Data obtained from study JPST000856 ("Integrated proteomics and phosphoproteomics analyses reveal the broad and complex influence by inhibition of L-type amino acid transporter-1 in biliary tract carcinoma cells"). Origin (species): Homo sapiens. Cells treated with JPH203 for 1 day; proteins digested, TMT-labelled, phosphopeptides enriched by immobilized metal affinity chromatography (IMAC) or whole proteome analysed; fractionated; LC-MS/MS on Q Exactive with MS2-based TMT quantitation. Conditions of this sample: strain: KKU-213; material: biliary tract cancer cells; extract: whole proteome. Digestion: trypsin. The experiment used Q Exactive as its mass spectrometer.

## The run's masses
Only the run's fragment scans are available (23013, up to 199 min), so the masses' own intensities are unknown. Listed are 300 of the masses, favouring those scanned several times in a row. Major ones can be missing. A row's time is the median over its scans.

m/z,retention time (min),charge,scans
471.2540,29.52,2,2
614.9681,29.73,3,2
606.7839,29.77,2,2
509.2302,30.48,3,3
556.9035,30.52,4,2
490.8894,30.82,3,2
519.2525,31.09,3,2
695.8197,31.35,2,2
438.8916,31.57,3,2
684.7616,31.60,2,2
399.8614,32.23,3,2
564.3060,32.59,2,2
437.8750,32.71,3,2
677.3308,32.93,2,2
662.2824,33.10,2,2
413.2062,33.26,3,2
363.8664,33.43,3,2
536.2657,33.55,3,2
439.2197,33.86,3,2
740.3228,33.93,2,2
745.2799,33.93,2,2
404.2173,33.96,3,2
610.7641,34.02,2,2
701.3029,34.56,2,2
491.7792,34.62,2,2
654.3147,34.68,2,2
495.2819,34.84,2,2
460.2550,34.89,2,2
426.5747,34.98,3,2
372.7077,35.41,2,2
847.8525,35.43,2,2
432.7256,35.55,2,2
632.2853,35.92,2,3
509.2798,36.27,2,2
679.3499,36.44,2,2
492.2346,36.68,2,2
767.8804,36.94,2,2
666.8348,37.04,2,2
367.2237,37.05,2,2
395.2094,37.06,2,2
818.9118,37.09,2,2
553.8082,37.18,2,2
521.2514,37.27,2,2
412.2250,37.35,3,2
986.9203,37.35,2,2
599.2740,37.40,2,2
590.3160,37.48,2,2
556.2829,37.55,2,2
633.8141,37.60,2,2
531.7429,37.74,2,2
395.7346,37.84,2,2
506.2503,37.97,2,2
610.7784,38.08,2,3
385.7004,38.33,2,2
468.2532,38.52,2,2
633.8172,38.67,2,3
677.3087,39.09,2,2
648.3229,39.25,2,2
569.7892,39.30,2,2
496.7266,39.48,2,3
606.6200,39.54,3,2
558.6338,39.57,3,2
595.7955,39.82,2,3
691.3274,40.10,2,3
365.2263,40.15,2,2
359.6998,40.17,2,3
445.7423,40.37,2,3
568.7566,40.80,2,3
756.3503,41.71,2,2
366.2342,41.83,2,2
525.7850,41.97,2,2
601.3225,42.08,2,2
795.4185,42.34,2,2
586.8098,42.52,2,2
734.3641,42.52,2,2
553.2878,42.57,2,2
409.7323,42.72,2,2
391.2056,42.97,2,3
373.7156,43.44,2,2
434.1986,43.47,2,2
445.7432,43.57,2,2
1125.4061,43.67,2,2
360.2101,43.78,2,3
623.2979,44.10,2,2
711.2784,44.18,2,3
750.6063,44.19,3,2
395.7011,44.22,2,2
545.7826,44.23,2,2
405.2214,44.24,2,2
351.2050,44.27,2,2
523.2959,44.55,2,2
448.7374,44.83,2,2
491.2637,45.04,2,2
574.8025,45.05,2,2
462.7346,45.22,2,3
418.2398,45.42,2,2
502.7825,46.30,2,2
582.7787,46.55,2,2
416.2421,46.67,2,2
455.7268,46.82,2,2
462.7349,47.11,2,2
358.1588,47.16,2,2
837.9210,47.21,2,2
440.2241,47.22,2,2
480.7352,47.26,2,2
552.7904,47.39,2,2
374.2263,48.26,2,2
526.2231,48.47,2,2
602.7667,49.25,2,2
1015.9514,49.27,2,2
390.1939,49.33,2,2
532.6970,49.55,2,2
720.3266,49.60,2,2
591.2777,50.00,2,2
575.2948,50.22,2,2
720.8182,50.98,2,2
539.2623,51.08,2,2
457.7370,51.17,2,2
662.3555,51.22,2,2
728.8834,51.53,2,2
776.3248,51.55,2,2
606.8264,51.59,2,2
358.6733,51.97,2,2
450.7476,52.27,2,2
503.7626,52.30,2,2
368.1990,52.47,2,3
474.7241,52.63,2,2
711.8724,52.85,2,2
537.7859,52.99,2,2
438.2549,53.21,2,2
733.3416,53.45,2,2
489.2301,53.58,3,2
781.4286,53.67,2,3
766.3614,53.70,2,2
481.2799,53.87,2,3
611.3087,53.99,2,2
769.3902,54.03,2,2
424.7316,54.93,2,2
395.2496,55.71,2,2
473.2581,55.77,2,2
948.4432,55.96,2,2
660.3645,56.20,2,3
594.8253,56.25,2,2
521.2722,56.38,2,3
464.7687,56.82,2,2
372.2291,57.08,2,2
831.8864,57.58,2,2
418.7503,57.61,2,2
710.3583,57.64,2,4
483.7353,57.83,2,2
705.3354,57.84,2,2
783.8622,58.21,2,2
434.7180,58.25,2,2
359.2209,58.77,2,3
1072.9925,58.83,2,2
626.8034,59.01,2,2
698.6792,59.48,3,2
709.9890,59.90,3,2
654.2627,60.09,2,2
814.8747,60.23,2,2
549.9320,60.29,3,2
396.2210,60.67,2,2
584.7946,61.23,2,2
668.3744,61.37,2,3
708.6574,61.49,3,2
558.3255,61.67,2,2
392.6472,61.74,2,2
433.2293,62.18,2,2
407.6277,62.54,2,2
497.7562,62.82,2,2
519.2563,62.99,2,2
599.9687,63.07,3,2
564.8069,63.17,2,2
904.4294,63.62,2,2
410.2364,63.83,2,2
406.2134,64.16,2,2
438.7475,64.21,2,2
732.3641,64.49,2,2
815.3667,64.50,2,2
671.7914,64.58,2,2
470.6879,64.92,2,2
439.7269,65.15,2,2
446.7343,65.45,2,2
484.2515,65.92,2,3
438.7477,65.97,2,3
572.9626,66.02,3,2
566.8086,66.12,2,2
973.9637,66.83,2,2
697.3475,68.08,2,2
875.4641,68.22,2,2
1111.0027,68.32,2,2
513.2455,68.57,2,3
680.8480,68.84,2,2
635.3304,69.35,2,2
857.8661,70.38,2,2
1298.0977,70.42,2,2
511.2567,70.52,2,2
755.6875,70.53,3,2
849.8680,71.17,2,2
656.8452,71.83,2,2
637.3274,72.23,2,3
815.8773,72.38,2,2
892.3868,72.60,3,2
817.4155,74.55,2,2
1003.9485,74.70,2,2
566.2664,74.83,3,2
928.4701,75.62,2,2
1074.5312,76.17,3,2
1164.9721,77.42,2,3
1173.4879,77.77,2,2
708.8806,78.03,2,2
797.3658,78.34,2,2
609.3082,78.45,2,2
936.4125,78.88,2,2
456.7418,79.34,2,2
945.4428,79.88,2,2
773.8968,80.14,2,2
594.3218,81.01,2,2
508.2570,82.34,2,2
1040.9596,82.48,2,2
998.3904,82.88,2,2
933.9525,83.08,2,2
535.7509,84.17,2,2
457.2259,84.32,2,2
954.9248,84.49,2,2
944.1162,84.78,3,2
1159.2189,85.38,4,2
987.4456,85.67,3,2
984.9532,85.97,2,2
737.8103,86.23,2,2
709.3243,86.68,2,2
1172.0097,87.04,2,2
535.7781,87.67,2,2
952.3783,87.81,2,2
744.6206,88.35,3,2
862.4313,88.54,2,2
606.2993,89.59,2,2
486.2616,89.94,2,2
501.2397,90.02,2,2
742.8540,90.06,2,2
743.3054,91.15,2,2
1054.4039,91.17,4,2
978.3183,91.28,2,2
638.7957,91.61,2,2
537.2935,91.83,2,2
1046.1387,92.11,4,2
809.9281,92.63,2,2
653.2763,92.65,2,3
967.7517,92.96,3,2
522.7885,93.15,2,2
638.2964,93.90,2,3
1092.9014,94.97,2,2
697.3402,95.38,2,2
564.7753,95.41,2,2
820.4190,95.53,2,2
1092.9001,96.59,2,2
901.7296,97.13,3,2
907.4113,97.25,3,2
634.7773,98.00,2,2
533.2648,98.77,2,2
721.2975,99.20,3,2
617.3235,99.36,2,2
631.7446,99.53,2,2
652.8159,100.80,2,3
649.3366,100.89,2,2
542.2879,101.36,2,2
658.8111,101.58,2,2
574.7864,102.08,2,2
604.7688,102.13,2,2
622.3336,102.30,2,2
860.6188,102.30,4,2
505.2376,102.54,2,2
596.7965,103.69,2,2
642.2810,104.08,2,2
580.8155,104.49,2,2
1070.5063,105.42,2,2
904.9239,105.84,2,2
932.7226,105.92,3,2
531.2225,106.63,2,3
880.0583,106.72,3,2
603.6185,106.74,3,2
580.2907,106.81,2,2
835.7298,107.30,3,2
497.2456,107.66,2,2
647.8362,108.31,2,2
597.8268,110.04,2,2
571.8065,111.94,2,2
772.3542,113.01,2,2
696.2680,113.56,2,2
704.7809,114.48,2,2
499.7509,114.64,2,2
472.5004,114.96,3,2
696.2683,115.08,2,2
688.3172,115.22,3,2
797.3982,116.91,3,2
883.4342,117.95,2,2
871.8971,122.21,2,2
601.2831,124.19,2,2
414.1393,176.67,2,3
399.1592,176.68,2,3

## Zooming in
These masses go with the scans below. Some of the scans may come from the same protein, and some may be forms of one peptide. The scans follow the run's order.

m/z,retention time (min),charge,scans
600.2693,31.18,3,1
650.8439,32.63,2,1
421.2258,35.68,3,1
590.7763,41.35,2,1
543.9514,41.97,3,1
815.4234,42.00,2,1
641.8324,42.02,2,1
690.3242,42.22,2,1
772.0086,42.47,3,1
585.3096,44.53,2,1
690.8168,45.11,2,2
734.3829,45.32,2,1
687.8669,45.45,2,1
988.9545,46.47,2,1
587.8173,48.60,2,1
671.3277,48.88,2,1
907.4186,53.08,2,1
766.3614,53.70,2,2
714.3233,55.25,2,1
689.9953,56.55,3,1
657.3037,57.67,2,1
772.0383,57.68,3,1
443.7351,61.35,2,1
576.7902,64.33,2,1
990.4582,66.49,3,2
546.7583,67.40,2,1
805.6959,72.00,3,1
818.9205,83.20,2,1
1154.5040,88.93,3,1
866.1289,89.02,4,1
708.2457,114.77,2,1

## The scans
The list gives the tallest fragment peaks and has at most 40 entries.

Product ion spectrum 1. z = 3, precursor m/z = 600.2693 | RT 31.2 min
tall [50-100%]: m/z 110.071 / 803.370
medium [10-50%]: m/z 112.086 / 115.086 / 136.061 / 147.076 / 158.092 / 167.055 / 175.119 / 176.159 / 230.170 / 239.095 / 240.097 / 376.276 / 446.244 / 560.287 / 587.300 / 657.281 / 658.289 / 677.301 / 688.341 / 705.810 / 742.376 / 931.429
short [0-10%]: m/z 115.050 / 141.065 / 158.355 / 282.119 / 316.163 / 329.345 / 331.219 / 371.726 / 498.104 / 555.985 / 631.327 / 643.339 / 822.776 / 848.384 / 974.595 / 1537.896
Top hit: [+229.1629]-TDNAGDQHGGGGGGGGGAGA (prob. 99%)
Protein: Heterogeneous nuclear ribonucleoprotein L (HNRNPL, P14866)
Assigned peaks:
110.07,Imm-H
803.37,b6
230.17,cleaved tag
147.08,y2
446.24,b2
931.43,b7
677.30,b13^2
560.29,b3
705.81,b14^2
688.34,b5
631.33,b4
331.22,b1
115.05,internal-GG

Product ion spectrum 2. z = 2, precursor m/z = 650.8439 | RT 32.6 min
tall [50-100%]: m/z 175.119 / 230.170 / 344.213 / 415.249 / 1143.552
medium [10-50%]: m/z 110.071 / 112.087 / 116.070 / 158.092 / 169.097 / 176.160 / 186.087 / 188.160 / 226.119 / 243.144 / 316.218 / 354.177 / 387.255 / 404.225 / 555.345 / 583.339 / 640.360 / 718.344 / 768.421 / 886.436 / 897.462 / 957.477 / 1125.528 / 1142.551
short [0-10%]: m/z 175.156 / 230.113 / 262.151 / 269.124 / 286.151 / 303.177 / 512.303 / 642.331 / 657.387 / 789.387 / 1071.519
Top hit: [+229.1629]-NAPAGQETQR (prob. 99%)
Protein: RecQ-like DNA helicase BLM (BLM, P54132)
Assigned peaks:
230.17,cleaved tag
344.21,b1
175.12,y1
415.25,b2
886.44,y8
387.26,a2
583.34,b4
316.22,a1
404.23,y3
640.36,b5
768.42,b6
957.48,y9
158.09,y1-NH3
186.09,internal-GQ
226.12,internal-PAG
897.46,b7
718.34,y6
354.18,internal-PAGQ
112.09,Imm-R-NH3
555.35,a4
169.10,internal-AP
789.39,y7
230.11,internal-TQ
642.33,precursor-NH3^2
512.30,b3
303.18,y2
286.15,y2-NH3

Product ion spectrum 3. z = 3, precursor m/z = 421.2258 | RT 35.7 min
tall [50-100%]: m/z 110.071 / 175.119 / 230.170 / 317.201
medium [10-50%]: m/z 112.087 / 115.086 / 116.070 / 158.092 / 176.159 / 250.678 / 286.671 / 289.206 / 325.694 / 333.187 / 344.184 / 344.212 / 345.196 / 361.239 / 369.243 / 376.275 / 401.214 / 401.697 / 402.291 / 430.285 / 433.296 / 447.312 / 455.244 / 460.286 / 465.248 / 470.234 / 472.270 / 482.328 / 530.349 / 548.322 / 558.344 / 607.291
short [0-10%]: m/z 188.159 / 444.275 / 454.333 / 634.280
Top hit: [+229.1629]-RADDN[+0.9840]ATIR (prob. 65%)
Protein: Eukaryotic translation initiation factor 3 subunit G (EIF3G, O75821), if the peptide is right
Assigned peaks:
175.12,y1
230.17,cleaved tag
158.09,y1-NH3
112.09,Imm-R-NH3
286.67,b3^2
460.29,y4
344.18,b4^2
401.70,b5^2

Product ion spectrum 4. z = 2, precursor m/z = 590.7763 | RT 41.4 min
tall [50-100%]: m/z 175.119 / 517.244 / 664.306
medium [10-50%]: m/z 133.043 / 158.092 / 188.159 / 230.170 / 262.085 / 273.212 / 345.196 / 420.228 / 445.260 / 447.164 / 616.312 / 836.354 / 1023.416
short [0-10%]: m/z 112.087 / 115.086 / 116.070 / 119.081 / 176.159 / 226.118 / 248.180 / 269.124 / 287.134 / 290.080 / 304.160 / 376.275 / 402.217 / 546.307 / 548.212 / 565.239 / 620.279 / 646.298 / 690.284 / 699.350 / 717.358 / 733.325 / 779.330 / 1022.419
Top hit: [+229.1629]-DGN[+0.9840]VTC[+57.0215]ER (prob. 99%)
Protein: Fascin (FSCN1, Q16658)
Assigned peaks:
517.24,b3
664.31,y5
175.12,y1
230.17,cleaved tag
836.35,y7
616.31,b4
345.20,b1
447.16,y3-NH3
158.09,y1-NH3
133.04,Imm-C(cam)
262.09,internal-TC[+57.0215]
112.09,Imm-R-NH3
402.22,b2
290.08,internal-C[+57.0215]E
699.35,b5-H2O
548.21,y4-NH3
717.36,b5
287.13,y2-NH3
304.16,y2
565.24,y4
779.33,y6
646.30,y5-H2O

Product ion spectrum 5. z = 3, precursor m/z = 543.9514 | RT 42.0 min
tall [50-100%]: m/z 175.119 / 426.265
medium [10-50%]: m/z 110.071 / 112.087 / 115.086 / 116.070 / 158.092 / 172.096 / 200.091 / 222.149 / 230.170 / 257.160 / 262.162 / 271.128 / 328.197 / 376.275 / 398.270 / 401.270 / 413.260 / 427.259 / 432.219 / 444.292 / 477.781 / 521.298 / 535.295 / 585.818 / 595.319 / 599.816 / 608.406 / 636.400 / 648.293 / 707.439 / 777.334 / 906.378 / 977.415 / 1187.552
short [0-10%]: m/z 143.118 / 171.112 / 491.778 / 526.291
Top hit: [+229.1629]-GRPLAEESEQER (prob. 99%)
Protein: Solute carrier family 35 member F6 (SLC35F6, Q8N357)
Assigned peaks:
175.12,y1
426.27,b2-NH3
158.09,y1-NH3
648.29,y5
230.17,cleaved tag
977.42,y8
636.40,b4-NH3
432.22,y3
112.09,Imm-R-NH3
262.16,b3-NH3^2
906.38,y7
777.33,y6
1187.55,y10
599.82,b9^2
707.44,b5-NH3
427.26,b6^2
535.30,b8^2
222.15,b2^2
526.29,b8-H2O^2
491.78,b7^2

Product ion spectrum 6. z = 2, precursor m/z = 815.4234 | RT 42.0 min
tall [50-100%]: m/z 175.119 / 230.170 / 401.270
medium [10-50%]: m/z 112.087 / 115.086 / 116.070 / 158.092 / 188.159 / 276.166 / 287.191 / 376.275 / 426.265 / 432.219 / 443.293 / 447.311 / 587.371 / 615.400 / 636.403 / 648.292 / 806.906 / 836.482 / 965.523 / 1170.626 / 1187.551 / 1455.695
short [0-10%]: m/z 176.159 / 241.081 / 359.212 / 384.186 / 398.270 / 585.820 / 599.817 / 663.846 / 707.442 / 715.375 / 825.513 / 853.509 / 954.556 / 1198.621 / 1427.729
Same neutral mass as scan 5, at another charge and at about the same time. Shared peaks include scan 5's b9^2, y1, y3, y5 and y10.
Top hit: [+229.1629]-GRPLAEESEQER (prob. 99%)
Protein: Solute carrier family 35 member F6 (SLC35F6, Q8N357)
Assigned peaks:
230.17,cleaved tag
175.12,y1
1187.55,y10
806.91,precursor-NH3^2
158.09,y1-NH3
432.22,y3
648.29,y5
112.09,Imm-R-NH3
443.29,b2
287.19,b1
426.27,b2-NH3
636.40,b4-NH3
836.48,b6-NH3
965.52,b7-NH3
1170.63,a9
663.85,b10^2
853.51,b6
825.51,a6
1198.62,b9
707.44,b5-NH3
599.82,b9^2

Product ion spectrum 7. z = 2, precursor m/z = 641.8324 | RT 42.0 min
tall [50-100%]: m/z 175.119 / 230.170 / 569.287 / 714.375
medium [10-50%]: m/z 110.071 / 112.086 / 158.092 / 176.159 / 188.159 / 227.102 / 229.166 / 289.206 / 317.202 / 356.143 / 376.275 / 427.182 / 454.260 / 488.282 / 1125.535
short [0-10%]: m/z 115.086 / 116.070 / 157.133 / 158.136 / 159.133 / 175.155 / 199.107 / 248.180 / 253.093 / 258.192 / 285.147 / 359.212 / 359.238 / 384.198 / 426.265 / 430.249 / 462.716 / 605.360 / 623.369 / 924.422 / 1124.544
Top hit: [+229.1629]-SHDPEEAIR (prob. 99%)
Protein: Sister chromatid cohesion protein PDS5 homolog B (PDS5B, Q9NTI5) (or a close relative)
Assigned peaks:
714.38,y6
230.17,cleaved tag
175.12,y1
569.29,b3
110.07,Imm-H
158.09,y1-NH3
427.18,internal-PEEA
454.26,b2
356.14,internal-PEE
317.20,b1
227.10,internal-PE
488.28,y4
289.21,a1
112.09,Imm-R-NH3
426.27,a2
359.24,y3
924.42,b6
253.09,internal-HD
462.72,b6^2
199.11,internal-PE-CO

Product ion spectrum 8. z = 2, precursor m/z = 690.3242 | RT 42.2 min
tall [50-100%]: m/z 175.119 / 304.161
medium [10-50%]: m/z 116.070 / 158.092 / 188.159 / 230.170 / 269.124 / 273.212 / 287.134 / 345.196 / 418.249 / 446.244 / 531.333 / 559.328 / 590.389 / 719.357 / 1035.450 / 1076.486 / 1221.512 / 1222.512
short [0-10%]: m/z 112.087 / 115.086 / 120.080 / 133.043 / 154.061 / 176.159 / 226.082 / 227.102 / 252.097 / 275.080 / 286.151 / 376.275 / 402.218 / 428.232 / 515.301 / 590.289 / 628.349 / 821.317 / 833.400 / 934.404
Top hit: [+229.1629]-DTIC[+57.0215]NQDER (prob. 99%)
Protein: Coronin-1C (CORO1C, Q9ULV4)
Assigned peaks:
304.16,y2
175.12,y1
446.24,b2
230.17,cleaved tag
345.20,b1
559.33,b3
158.09,y1-NH3
719.36,b4
1035.45,y8
418.25,a2
531.33,a3
287.13,y2-NH3
1076.49,b7
833.40,b5
112.09,Imm-R-NH3
133.04,Imm-C(cam)
286.15,y2-H2O
275.08,internal-C[+57.0215]N
821.32,y6
428.23,b2-H2O
934.40,y7

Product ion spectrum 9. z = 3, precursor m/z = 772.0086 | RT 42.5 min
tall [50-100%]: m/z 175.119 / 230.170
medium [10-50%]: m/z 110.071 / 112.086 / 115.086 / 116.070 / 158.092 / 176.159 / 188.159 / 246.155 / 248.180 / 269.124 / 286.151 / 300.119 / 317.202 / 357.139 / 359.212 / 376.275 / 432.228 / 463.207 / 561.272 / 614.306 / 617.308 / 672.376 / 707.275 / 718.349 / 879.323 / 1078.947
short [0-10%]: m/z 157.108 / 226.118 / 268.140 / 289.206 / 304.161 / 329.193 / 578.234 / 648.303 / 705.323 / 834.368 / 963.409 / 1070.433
Top hit: [+229.1629]-SDESGEEK[+229.1629]N[+0.9840]GDEDC[+57.0215]QR (prob. 99%)
Protein: La-related protein 1 (LARP1, Q6PKG0)
Assigned peaks:
230.17,cleaved tag
175.12,y1
463.21,y3
707.28,y5
432.23,b2
879.32,y7
158.09,y1-NH3
112.09,Imm-R-NH3
286.15,y2-NH3
561.27,b3
317.20,b1
718.35,b9^2
289.21,a1
834.37,b6
157.11,y1-H2O
578.23,y4
705.32,b5
648.30,b4
963.41,b7

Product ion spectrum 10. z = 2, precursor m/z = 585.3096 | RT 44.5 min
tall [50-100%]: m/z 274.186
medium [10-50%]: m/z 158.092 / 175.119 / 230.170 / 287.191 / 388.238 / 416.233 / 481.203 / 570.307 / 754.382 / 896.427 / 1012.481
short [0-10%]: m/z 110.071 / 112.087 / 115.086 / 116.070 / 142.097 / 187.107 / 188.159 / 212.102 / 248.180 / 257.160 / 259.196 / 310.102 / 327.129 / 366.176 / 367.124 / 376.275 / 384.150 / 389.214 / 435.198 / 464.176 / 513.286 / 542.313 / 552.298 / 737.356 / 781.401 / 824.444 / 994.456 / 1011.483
Top hit: [+229.1629]-GEPGPNDVR (prob. 99%)
Protein: La-related protein 1 (LARP1, Q6PKG0)
Assigned peaks:
274.19,y2
175.12,y1
416.23,b2
388.24,a2
570.31,b4
754.38,y7
230.17,cleaved tag
896.43,b7
158.09,y1-NH3
287.19,b1
481.20,internal-PGPND
257.16,y2-NH3
327.13,internal-PND
384.15,internal-GPND
212.10,internal-PN
513.29,b3
737.36,y7-NH3
259.20,a1
552.30,b4-H2O
366.18,internal-PGPN
112.09,Imm-R-NH3
542.31,a4
781.40,b6
389.21,y3

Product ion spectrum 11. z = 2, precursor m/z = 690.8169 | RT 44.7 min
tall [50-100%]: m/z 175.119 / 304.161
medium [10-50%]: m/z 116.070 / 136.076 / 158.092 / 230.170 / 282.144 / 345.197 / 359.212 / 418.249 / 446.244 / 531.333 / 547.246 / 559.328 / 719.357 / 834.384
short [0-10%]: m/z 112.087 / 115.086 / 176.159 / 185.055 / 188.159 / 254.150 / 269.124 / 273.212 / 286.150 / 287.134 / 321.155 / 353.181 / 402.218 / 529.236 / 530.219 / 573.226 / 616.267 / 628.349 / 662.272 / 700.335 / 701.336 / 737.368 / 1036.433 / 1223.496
Against scan 8, this peptide measures about 0.99 Da heavier. Shared peaks include that scan's b1, b2, b3, b4, y1 and y2. Shifted by that mass: that scan's b5 to 834.38, y8 to 1036.43.
Top hit: [+229.1629]-DTIC[+57.0215]N[+0.9840]QDER (prob. 99%)
Protein: Coronin-1C (CORO1C, Q9ULV4)
Assigned peaks:
304.16,y2
175.12,y1
446.24,b2
547.25,y4
345.20,b1
230.17,cleaved tag
834.38,b5
559.33,b3
158.09,y1-NH3
418.25,a2
719.36,b4
531.33,a3
287.13,y2-NH3
662.27,y5
112.09,Imm-R-NH3
529.24,y4-H2O
286.15,y2-H2O
1036.43,y8
530.22,y4-NH3

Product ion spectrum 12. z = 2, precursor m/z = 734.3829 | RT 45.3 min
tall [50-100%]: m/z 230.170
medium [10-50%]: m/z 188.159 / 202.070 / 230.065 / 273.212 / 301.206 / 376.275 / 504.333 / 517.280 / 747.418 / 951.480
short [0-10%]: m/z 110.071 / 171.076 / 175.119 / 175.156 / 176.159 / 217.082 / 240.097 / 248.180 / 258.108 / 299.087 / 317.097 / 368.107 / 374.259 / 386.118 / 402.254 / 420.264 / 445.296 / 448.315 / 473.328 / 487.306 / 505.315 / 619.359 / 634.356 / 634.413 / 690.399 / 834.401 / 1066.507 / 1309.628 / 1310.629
Top hit: [+229.1629]-ATN[+0.9840]STEEEK[+229.1629] (prob. 99%)
Protein: Rho GTPase-activating protein 29 (ARHGAP29, Q52LW3)
Assigned peaks:
230.17,cleaved tag
517.28,b3
376.28,y1
951.48,y6
301.21,b1
273.21,a1
634.36,y3
402.25,b2
505.32,y2
487.31,y2-H2O
1066.51,y7
834.40,b6
374.26,a2

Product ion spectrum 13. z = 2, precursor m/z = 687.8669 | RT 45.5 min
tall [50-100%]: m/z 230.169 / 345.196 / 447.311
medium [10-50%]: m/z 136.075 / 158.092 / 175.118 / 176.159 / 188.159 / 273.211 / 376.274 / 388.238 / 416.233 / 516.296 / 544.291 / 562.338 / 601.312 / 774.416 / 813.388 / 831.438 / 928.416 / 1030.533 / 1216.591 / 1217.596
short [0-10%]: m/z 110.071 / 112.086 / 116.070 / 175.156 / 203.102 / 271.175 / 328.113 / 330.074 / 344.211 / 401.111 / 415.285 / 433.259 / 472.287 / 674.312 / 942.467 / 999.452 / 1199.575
Top hit: [+229.1629]-DAQGPDDAK[+229.1629] (prob. 99%)
Protein: Sister chromatid cohesion protein PDS5 homolog B (PDS5B, Q9NTI5)
Assigned peaks:
230.17,cleaved tag
345.20,b1
447.31,y2
544.29,b3
416.23,b2
928.42,b7
376.27,y1
562.34,y3
831.44,y6
388.24,a2
516.30,a3
813.39,b6
601.31,b4
1030.53,y8
774.42,y5
942.47,y7-NH3
999.45,b8
328.11,internal-PDD

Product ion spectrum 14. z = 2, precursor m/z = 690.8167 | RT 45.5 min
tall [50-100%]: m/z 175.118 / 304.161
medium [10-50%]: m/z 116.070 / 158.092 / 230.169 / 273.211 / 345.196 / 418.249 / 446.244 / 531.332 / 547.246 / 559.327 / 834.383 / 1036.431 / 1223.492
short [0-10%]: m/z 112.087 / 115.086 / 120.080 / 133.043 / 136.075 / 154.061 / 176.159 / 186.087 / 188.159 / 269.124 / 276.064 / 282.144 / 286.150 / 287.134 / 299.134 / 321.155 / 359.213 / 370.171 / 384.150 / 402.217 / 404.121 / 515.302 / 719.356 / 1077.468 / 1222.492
The same precursor as scan 11. The peaks in common include scan 11's b2, b3, b4, b5, y1, y2, y4 and y8.
Top hit: [+229.1629]-DTIC[+57.0215]N[+0.9840]QDER (prob. 99%)
Protein: Coronin-1C (CORO1C, Q9ULV4)
Assigned peaks:
304.16,y2
175.12,y1
446.24,b2
345.20,b1
834.38,b5
230.17,cleaved tag
547.25,y4
559.33,b3
158.09,y1-NH3
418.25,a2
531.33,a3
1036.43,y8
276.06,internal-C[+57.0215]N[+0.9840]
133.04,Imm-C(cam)
1077.47,b7
287.13,y2-NH3
112.09,Imm-R-NH3
719.36,b4
286.15,y2-H2O
404.12,internal-C[+57.0215]N[+0.9840]Q

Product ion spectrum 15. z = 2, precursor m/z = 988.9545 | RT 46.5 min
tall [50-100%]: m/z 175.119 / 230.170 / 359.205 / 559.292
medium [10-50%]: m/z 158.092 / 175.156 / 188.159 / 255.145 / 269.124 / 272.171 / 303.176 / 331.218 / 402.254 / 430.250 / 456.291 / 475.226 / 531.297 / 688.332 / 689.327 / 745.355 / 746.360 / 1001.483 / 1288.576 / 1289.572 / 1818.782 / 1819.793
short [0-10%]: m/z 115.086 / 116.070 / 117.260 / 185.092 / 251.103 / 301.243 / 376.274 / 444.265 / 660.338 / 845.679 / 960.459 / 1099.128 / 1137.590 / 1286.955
Top hit: [+229.1629]-EAEEGPTGASESQDSPR with an M+1 precursor (prob. 99%)
Protein: SH3 and PX domain-containing protein 2A (SH3PXD2A, Q5TCZ1)
Assigned peaks:
230.17,cleaved tag
175.12,y1
359.21,y3
559.29,b3
255.15,y2-NH3
689.33,y6
746.36,b5+i
688.33,b4
272.17,y2
531.30,a3
402.25,a2
430.25,b2
331.22,a1
158.09,y1-NH3
1289.57,y13+i
1288.58,y13
745.36,b5
660.34,a4
185.09,internal-SP

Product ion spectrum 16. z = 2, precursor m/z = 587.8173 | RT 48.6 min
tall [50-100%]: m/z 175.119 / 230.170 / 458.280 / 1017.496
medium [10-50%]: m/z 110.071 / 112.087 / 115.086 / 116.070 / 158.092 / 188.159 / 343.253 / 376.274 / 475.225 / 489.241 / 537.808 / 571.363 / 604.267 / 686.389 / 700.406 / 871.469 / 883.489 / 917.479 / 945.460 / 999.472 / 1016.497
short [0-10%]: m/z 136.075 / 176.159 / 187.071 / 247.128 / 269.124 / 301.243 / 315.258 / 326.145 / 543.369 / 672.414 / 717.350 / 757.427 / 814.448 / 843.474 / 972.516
Top hit: [+229.1629]-DIIENEGR (prob. 75%)
Protein: Zinc finger and SCAN domain-containing protein 16 (ZSCAN16, Q9H4T2), if the peptide is right
Assigned peaks:
175.12,y1
230.17,cleaved tag
458.28,b2
475.23,y4
571.36,b3
158.09,y1-NH3
700.41,b4
112.09,Imm-R-NH3
604.27,y5
543.37,a3
672.41,a4
717.35,y6
814.45,b5

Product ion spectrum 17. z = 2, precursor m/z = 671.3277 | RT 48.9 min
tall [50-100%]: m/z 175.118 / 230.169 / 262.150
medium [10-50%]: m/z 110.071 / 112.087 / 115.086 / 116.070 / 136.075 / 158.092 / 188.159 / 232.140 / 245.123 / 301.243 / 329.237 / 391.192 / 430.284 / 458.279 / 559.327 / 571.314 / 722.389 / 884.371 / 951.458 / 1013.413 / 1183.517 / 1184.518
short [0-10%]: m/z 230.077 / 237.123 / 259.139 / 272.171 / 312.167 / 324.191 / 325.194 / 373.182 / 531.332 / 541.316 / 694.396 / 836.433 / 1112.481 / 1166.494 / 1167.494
Top hit: [+229.1629]-VETYNDESR (prob. 99%)
Protein: Replication protein A 70 kDa DNA-binding subunit (RPA1, P27694)
Assigned peaks:
230.17,cleaved tag
175.12,y1
262.15,y2
391.19,y3
158.09,y1-NH3
458.28,b2
136.08,Imm-Y
559.33,b3
951.46,b6
329.24,b1
301.24,a1
112.09,Imm-R-NH3
884.37,y7
722.39,b4
245.12,y2-NH3
1013.41,y8
430.28,a2
836.43,b5
373.18,y3-H2O
694.40,a4
531.33,a3
230.08,internal-ND
541.32,b3-H2O

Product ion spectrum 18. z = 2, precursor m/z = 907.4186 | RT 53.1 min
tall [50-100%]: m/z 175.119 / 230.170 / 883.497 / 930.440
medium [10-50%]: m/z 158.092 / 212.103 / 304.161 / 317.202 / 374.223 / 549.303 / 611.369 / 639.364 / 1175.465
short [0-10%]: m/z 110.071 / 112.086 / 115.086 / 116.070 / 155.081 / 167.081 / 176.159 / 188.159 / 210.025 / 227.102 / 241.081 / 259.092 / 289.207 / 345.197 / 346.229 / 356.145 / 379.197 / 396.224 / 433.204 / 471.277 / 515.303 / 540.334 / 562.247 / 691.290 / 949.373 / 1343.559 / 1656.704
Top hit: [+229.1629]-SGPPAPEEEEEEER (prob. 99%)
Protein: Sister chromatid cohesion protein PDS5 homolog B (PDS5B, Q9NTI5)
Assigned peaks:
230.17,cleaved tag
175.12,y1
639.36,b5
374.22,b2
304.16,y2
611.37,a5
158.09,y1-NH3
317.20,b1
1175.47,y9
112.09,Imm-R-NH3
471.28,b3
289.21,a1
562.25,y4
356.15,internal-PEE
1343.56,y11
346.23,a2
433.20,y3
691.29,y5
949.37,y7

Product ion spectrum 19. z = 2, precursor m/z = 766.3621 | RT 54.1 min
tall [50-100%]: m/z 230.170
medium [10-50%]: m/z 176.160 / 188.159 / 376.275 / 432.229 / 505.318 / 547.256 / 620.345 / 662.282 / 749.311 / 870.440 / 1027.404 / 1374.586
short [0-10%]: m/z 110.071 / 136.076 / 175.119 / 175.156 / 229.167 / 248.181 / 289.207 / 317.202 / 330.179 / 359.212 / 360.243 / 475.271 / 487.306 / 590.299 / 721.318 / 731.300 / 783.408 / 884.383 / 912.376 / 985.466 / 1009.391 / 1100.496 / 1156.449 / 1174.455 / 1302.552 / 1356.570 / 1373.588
Top hit: [+229.1629]-EFY[+79.9663]YDEK[+229.1629] (prob. 85%)
Protein: V-type proton ATPase subunit C 2 (ATP6V1C2, Q8NEY4)
Assigned peaks:
230.17,cleaved tag
505.32,y2
1027.40,b5
376.28,y1
749.31,b3
620.35,y3
884.38,a4
136.08,Imm-Y
487.31,y2-H2O
1156.45,b6
783.41,y4
912.38,b4
721.32,a3
1009.39,b5-H2O
359.21,b1
731.30,b3-H2O

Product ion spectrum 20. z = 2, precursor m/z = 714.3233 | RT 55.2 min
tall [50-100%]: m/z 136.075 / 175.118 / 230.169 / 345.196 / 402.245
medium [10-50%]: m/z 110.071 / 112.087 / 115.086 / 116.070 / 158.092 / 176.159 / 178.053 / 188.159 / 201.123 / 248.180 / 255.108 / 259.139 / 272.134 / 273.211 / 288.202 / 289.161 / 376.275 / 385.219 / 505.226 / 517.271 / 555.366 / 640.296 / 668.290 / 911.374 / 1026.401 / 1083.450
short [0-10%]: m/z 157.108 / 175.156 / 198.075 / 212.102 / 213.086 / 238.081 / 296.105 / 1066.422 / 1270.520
Top hit: [+229.1629]-N[+0.9840]C[+57.0215]YQDDINR (prob. 99%)
Protein: Ubiquitin carboxyl-terminal hydrolase 8 (USP8, P40818)
Assigned peaks:
175.12,y1
345.20,b1
230.17,cleaved tag
136.08,Imm-Y
402.25,y3
517.27,y4
158.09,y1-NH3
505.23,b2
1083.45,y8
272.13,y2-NH3
1026.40,b6
112.09,Imm-R-NH3
911.37,b5
668.29,b3
385.22,y3-NH3
289.16,y2
640.30,a3
259.14,y4^2
157.11,y1-H2O
1066.42,y8-NH3

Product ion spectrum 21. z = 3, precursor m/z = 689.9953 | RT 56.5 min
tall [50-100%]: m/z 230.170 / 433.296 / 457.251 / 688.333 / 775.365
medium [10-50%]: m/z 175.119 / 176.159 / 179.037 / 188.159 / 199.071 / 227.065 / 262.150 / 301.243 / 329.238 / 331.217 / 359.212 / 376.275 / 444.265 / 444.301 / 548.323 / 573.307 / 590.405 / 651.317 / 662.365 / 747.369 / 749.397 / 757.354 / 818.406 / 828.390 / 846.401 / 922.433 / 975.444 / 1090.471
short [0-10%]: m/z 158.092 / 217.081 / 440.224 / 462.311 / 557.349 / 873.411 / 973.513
Top hit: [+229.1629]-VDEDSAEDTQSNDGK[+229.1629] (prob. 99%)
Protein: STE20-like serine/threonine-protein kinase (SLK, Q9H2G2)
Assigned peaks:
230.17,cleaved tag
433.30,y2
688.33,b4
775.37,b5
846.40,b6
749.40,y5
757.35,b5-H2O
444.27,b2
1090.47,b8
548.32,y3
376.28,y1
329.24,b1
662.37,y4
975.44,b7
818.41,a6
573.31,b3
301.24,a1
828.39,b6-H2O
747.37,a5
199.07,internal-DT-H2O
217.08,internal-DT

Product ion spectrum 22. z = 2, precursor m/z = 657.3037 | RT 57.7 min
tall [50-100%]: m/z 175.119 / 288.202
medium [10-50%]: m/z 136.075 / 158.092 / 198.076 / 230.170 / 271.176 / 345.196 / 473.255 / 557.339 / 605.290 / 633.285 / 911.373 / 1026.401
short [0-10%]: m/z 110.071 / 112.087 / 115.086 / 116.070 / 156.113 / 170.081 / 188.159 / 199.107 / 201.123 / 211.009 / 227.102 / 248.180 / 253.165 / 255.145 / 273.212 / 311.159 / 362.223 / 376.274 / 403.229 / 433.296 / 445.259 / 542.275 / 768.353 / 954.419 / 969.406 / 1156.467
Top hit: [+229.1629]-DQC[+57.0215]YDDIR (prob. 99%)
Protein: Coronin-1C (CORO1C, Q9ULV4)
Assigned peaks:
288.20,y2
175.12,y1
345.20,b1
1026.40,b6
230.17,cleaved tag
158.09,y1-NH3
136.08,Imm-Y
633.29,b3
911.37,b5
473.26,b2
271.18,y2-NH3
605.29,a3
403.23,y3
969.41,y7
445.26,a2
112.09,Imm-R-NH3

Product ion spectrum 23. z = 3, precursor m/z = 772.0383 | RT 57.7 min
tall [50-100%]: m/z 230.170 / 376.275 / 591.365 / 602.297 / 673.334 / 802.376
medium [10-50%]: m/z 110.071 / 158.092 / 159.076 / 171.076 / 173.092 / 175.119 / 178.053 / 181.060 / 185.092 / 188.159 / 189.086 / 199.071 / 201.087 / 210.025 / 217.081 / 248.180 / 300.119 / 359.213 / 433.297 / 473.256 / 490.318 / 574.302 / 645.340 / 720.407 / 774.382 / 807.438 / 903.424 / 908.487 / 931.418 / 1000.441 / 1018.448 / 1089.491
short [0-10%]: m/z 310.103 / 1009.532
Top hit: [+229.1629]-EGGEAEESATDTTSETNK[+229.1629] (prob. 99%)
Protein: Phosphoprotein associated with glycosphingolipid-enriched microdomains 1 (PAG1, Q9NWQ8)
Assigned peaks:
230.17,cleaved tag
673.33,b5
602.30,b4
802.38,b6
591.37,y3
376.28,y1
931.42,b7
490.32,y2
807.44,y5
1018.45,b8
1000.44,b8-H2O
774.38,a6
217.08,internal-ES
720.41,y4
908.49,y6
199.07,internal-ES-H2O
359.21,b1
645.34,a5
574.30,a4
473.26,b3
903.42,a7
1089.49,b9
171.08,internal-TS-H2O
159.08,internal-SA
189.09,internal-TS
201.09,internal-EA
173.09,internal-AT
1009.53,y7

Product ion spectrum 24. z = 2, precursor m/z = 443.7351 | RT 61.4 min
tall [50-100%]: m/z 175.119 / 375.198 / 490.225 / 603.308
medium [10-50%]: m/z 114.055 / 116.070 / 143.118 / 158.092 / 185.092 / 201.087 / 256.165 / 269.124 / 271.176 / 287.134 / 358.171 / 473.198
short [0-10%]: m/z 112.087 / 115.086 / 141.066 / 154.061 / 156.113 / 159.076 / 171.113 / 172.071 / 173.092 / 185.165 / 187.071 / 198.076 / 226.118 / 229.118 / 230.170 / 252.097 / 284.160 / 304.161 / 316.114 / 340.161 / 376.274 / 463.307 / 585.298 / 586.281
Top hit: [+42.0106]-ATLPSAER (prob. 30%)
Protein: Dedicator of cytokinesis protein 8 (DOCK8, Q8NF50), if the peptide is right
Assigned peaks:
375.20,y3
175.12,y1
158.09,y1-NH3
287.13,y2-NH3
358.17,y3-NH3
114.06,b1
112.09,Imm-R-NH3
304.16,y2

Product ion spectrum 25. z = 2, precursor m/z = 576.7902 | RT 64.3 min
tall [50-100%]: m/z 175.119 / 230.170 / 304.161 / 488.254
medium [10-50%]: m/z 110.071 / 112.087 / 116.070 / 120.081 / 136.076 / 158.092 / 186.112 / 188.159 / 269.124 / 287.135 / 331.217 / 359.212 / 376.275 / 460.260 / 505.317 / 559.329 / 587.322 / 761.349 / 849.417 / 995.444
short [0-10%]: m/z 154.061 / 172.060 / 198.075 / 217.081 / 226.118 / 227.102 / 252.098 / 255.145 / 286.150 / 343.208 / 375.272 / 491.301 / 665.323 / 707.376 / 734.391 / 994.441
Top hit: [+229.1629]-EEVFDER (prob. 99%)
Protein: Vinculin (VCL, P18206)
Assigned peaks:
304.16,y2
175.12,y1
488.25,b2
230.17,cleaved tag
120.08,Imm-F
849.42,b5
587.32,b3
359.21,b1
158.09,y1-NH3
287.14,y2-NH3
460.26,a2
331.22,a1
112.09,Imm-R-NH3
559.33,a3
734.39,b4
286.15,y2-H2O
665.32,y5

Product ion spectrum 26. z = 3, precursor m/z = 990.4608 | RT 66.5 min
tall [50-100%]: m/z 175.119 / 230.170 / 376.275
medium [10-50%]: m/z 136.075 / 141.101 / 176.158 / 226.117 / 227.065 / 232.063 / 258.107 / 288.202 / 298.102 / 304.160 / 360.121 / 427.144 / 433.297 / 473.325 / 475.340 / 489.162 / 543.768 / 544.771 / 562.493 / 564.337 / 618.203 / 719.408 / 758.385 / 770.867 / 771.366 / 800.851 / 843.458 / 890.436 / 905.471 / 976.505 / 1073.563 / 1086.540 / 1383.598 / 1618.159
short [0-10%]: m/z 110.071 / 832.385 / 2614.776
Top hit: not identified

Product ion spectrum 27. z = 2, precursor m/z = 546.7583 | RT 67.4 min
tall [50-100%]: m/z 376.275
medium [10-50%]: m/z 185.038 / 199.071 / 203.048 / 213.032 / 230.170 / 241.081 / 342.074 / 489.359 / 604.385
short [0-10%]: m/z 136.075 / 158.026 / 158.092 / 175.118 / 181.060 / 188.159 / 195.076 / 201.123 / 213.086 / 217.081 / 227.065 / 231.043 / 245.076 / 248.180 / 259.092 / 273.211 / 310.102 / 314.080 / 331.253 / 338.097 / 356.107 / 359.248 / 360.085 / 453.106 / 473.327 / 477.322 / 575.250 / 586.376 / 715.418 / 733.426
Top hit: no confident match

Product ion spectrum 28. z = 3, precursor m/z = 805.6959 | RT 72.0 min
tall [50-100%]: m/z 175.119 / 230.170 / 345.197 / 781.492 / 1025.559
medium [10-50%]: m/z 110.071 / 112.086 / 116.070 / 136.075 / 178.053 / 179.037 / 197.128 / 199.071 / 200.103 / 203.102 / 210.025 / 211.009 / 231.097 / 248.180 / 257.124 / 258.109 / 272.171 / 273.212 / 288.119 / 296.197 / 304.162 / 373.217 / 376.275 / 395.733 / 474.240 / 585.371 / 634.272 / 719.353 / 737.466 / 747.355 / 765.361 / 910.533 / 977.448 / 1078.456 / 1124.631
Top hit: [+229.1629]-N[+0.9840]EC[+57.0215]ISEDMGDEDK[+229.1629]EER (prob. 99%)
Protein: BRCA1-A complex subunit RAP80 (UIMC1, Q96RL1)
Assigned peaks:
230.17,cleaved tag
175.12,y1
345.20,b1
634.27,b3
304.16,y2
112.09,Imm-R-NH3
395.73,y4^2
747.36,b4
1078.46,b7
474.24,b2

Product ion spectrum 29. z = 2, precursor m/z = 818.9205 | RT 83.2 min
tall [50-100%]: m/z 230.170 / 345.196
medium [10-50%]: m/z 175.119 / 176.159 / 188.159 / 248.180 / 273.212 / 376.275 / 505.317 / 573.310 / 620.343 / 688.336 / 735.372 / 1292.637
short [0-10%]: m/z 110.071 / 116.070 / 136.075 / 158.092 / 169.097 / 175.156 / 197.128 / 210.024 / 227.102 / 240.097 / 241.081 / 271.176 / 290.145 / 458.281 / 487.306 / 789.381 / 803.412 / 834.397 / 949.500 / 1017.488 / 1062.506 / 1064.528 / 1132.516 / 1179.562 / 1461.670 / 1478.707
Top hit: [+229.1629]-N[+0.9840]LDDTIDDEK[+229.1629] (prob. 99%)
Protein: Polyadenylate-binding protein 4 (PABPC4, Q13310) (or a close relative)
Assigned peaks:
230.17,cleaved tag
345.20,b1
505.32,y2
376.28,y1
688.34,b4
573.31,b3
620.34,y3
735.37,y4
1292.64,y9
1064.53,y7
949.50,y6
1017.49,b7
458.28,b2
1132.52,b8
789.38,b5
487.31,y2-H2O
1179.56,y8

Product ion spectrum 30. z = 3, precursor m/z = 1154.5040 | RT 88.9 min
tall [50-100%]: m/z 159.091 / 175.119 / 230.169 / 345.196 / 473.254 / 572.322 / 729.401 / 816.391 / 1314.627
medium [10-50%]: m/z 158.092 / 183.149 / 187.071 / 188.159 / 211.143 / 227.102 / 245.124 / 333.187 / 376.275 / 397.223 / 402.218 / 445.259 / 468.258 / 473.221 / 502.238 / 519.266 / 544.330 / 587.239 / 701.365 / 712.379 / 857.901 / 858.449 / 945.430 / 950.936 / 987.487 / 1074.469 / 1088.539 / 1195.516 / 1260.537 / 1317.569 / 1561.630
Top hit: [+229.1629]-DGAVEDEEGEGEDGEERDPETEEPLWASR (prob. 99%)
Protein: Inner nuclear membrane protein Man1 (LEMD3, Q9Y2U8)
Assigned peaks:
729.40,y6
1314.63,y11
816.39,b6
473.25,b3
345.20,b1
175.12,y1
230.17,cleaved tag
159.09,Imm-W
572.32,b4
445.26,a3
402.22,b2
950.94,y16^2
701.37,b5
158.09,y1-NH3
1074.47,b8
857.90,y14^2
544.33,a4
519.27,y4
945.43,b7
333.19,y3
211.14,internal-PL
1088.54,y9
858.45,y7
502.24,y4-NH3
187.07,internal-EG
1561.63,b13
245.12,y2-NH3
183.15,internal-PL-CO
227.10,internal-PE
468.26,internal-PLWA
712.38,y6-NH3
1260.54,b10
1317.57,b11
397.22,internal-PLW
987.49,y8

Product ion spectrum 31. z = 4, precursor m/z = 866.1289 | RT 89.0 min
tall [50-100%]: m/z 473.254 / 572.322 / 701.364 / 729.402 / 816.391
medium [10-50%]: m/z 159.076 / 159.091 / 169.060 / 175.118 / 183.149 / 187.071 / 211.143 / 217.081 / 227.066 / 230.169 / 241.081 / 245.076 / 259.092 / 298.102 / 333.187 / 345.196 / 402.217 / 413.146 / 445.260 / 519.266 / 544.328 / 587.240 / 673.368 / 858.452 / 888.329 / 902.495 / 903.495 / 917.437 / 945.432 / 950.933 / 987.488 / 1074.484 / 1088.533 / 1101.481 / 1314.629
Same neutral mass as scan 30, at another charge and at about the same time. Shared peaks include scan 30's y3, y4, y6, y7, y8, y9, y11 and y16^2.
Top hit: [+229.1629]-DGAVEDEEGEGEDGEERDPETEEPLWASR (prob. 99%)
Protein: Inner nuclear membrane protein Man1 (LEMD3, Q9Y2U8)
Assigned peaks:
473.25,b3
816.39,b6
572.32,b4
729.40,y6
701.36,b5
187.07,internal-EG
159.09,Imm-W
945.43,b7
1314.63,y11
245.08,internal-ED
175.12,y1
519.27,y4
445.26,a3
544.33,a4
345.20,b1
402.22,b2
950.93,y16^2
227.07,internal-ED-H2O
241.08,internal-EE-H2O
333.19,y3
230.17,cleaved tag
1088.53,y9
858.45,y7
1074.48,b8
159.08,internal-AS
673.37,a5
183.15,internal-PL-CO
169.06,internal-EG-H2O
211.14,internal-PL
1101.48,y19^2
917.44,a7
217.08,internal-ED-CO
987.49,y8
259.09,internal-EE

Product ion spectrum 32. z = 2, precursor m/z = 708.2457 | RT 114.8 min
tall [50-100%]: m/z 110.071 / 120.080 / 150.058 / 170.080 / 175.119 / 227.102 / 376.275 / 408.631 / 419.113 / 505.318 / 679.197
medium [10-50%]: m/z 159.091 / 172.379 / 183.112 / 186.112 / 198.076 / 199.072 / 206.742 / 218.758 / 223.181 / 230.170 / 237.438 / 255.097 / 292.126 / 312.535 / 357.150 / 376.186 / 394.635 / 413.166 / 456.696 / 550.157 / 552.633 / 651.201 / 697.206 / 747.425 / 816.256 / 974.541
Top hit: unknown

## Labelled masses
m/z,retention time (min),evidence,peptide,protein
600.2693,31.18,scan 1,[+229.1629]-TDNAGDQHGGGGGGGGGAGA,HNRNPL
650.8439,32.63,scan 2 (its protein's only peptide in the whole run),[+229.1629]-NAPAGQETQR,BLM (rests on one peptide)
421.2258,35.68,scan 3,[+229.1629]-RADDN[+0.9840]ATIR (uncertain),"EIF3G, if the peptide is right"
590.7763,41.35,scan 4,[+229.1629]-DGN[+0.9840]VTC[+57.0215]ER,FSCN1
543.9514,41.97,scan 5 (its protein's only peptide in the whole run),[+229.1629]-GRPLAEESEQER,SLC35F6 (rests on one peptide)
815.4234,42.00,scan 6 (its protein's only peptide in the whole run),[+229.1629]-GRPLAEESEQER,SLC35F6 (rests on one peptide)
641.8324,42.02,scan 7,[+229.1629]-SHDPEEAIR,PDS5B (or a close relative)
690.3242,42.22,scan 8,[+229.1629]-DTIC[+57.0215]NQDER,CORO1C
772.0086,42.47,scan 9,[+229.1629]-SDESGEEK[+229.1629]N[+0.9840]GDEDC[+57.0215]QR,LARP1
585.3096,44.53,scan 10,[+229.1629]-GEPGPNDVR,LARP1
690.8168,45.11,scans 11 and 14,[+229.1629]-DTIC[+57.0215]N[+0.9840]QDER,CORO1C
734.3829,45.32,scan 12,[+229.1629]-ATN[+0.9840]STEEEK[+229.1629],ARHGAP29
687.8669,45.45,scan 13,[+229.1629]-DAQGPDDAK[+229.1629],PDS5B
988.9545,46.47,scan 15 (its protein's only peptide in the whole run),[+229.1629]-EAEEGPTGASESQDSPR with an M+1 precursor,SH3PXD2A (rests on one peptide)
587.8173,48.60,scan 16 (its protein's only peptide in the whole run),[+229.1629]-DIIENEGR (uncertain),"ZSCAN16, if the peptide is right (rests on one peptide)"
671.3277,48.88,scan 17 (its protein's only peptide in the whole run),[+229.1629]-VETYNDESR,RPA1 (rests on one peptide)
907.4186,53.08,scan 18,[+229.1629]-SGPPAPEEEEEEER,PDS5B
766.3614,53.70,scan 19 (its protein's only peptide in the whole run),[+229.1629]-EFY[+79.9663]YDEK[+229.1629],ATP6V1C2 (rests on one peptide)
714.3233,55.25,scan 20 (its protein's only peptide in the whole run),[+229.1629]-N[+0.9840]C[+57.0215]YQDDINR,USP8 (rests on one peptide)
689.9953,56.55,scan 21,[+229.1629]-VDEDSAEDTQSNDGK[+229.1629],SLK
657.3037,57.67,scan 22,[+229.1629]-DQC[+57.0215]YDDIR,CORO1C
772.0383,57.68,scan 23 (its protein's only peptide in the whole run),[+229.1629]-EGGEAEESATDTTSETNK[+229.1629],PAG1 (rests on one peptide)
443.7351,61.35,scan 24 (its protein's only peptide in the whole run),[+42.0106]-ATLPSAER (only a guess),"DOCK8, if the peptide is right (rests on one peptide)"
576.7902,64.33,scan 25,[+229.1629]-EEVFDER,VCL
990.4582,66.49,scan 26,no label,-
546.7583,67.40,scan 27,no label,-
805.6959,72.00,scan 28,[+229.1629]-N[+0.9840]EC[+57.0215]ISEDMGDEDK[+229.1629]EER,UIMC1
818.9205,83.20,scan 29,[+229.1629]-N[+0.9840]LDDTIDDEK[+229.1629],PABPC4 (or a close relative)
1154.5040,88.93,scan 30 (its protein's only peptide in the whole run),[+229.1629]-DGAVEDEEGEGEDGEERDPETEEPLWASR,LEMD3 (rests on one peptide)
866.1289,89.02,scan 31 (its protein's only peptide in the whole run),[+229.1629]-DGAVEDEEGEGEDGEERDPETEEPLWASR,LEMD3 (rests on one peptide)
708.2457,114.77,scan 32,no label,-

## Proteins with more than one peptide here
- Scans 7, 13 and 18: 3 peptides of Sister chromatid cohesion protein PDS5 homolog B (PDS5B, Q9NTI5). These scans cover residues 359-367, 1052-1060 and 1319-1332 of its 1447 residues. 1 of the peptides could also come from a close relative.
- Scans 8, 11, 14 and 22: 2 peptides of Coronin-1C (CORO1C, Q9ULV4). These scans cover residues 21-28 and 453-461 of its 474 residues.
- Scans 9 and 10: 2 peptides of La-related protein 1 (LARP1, Q6PKG0). These scans cover residues 37-45 and 225-240 of its 1096 residues.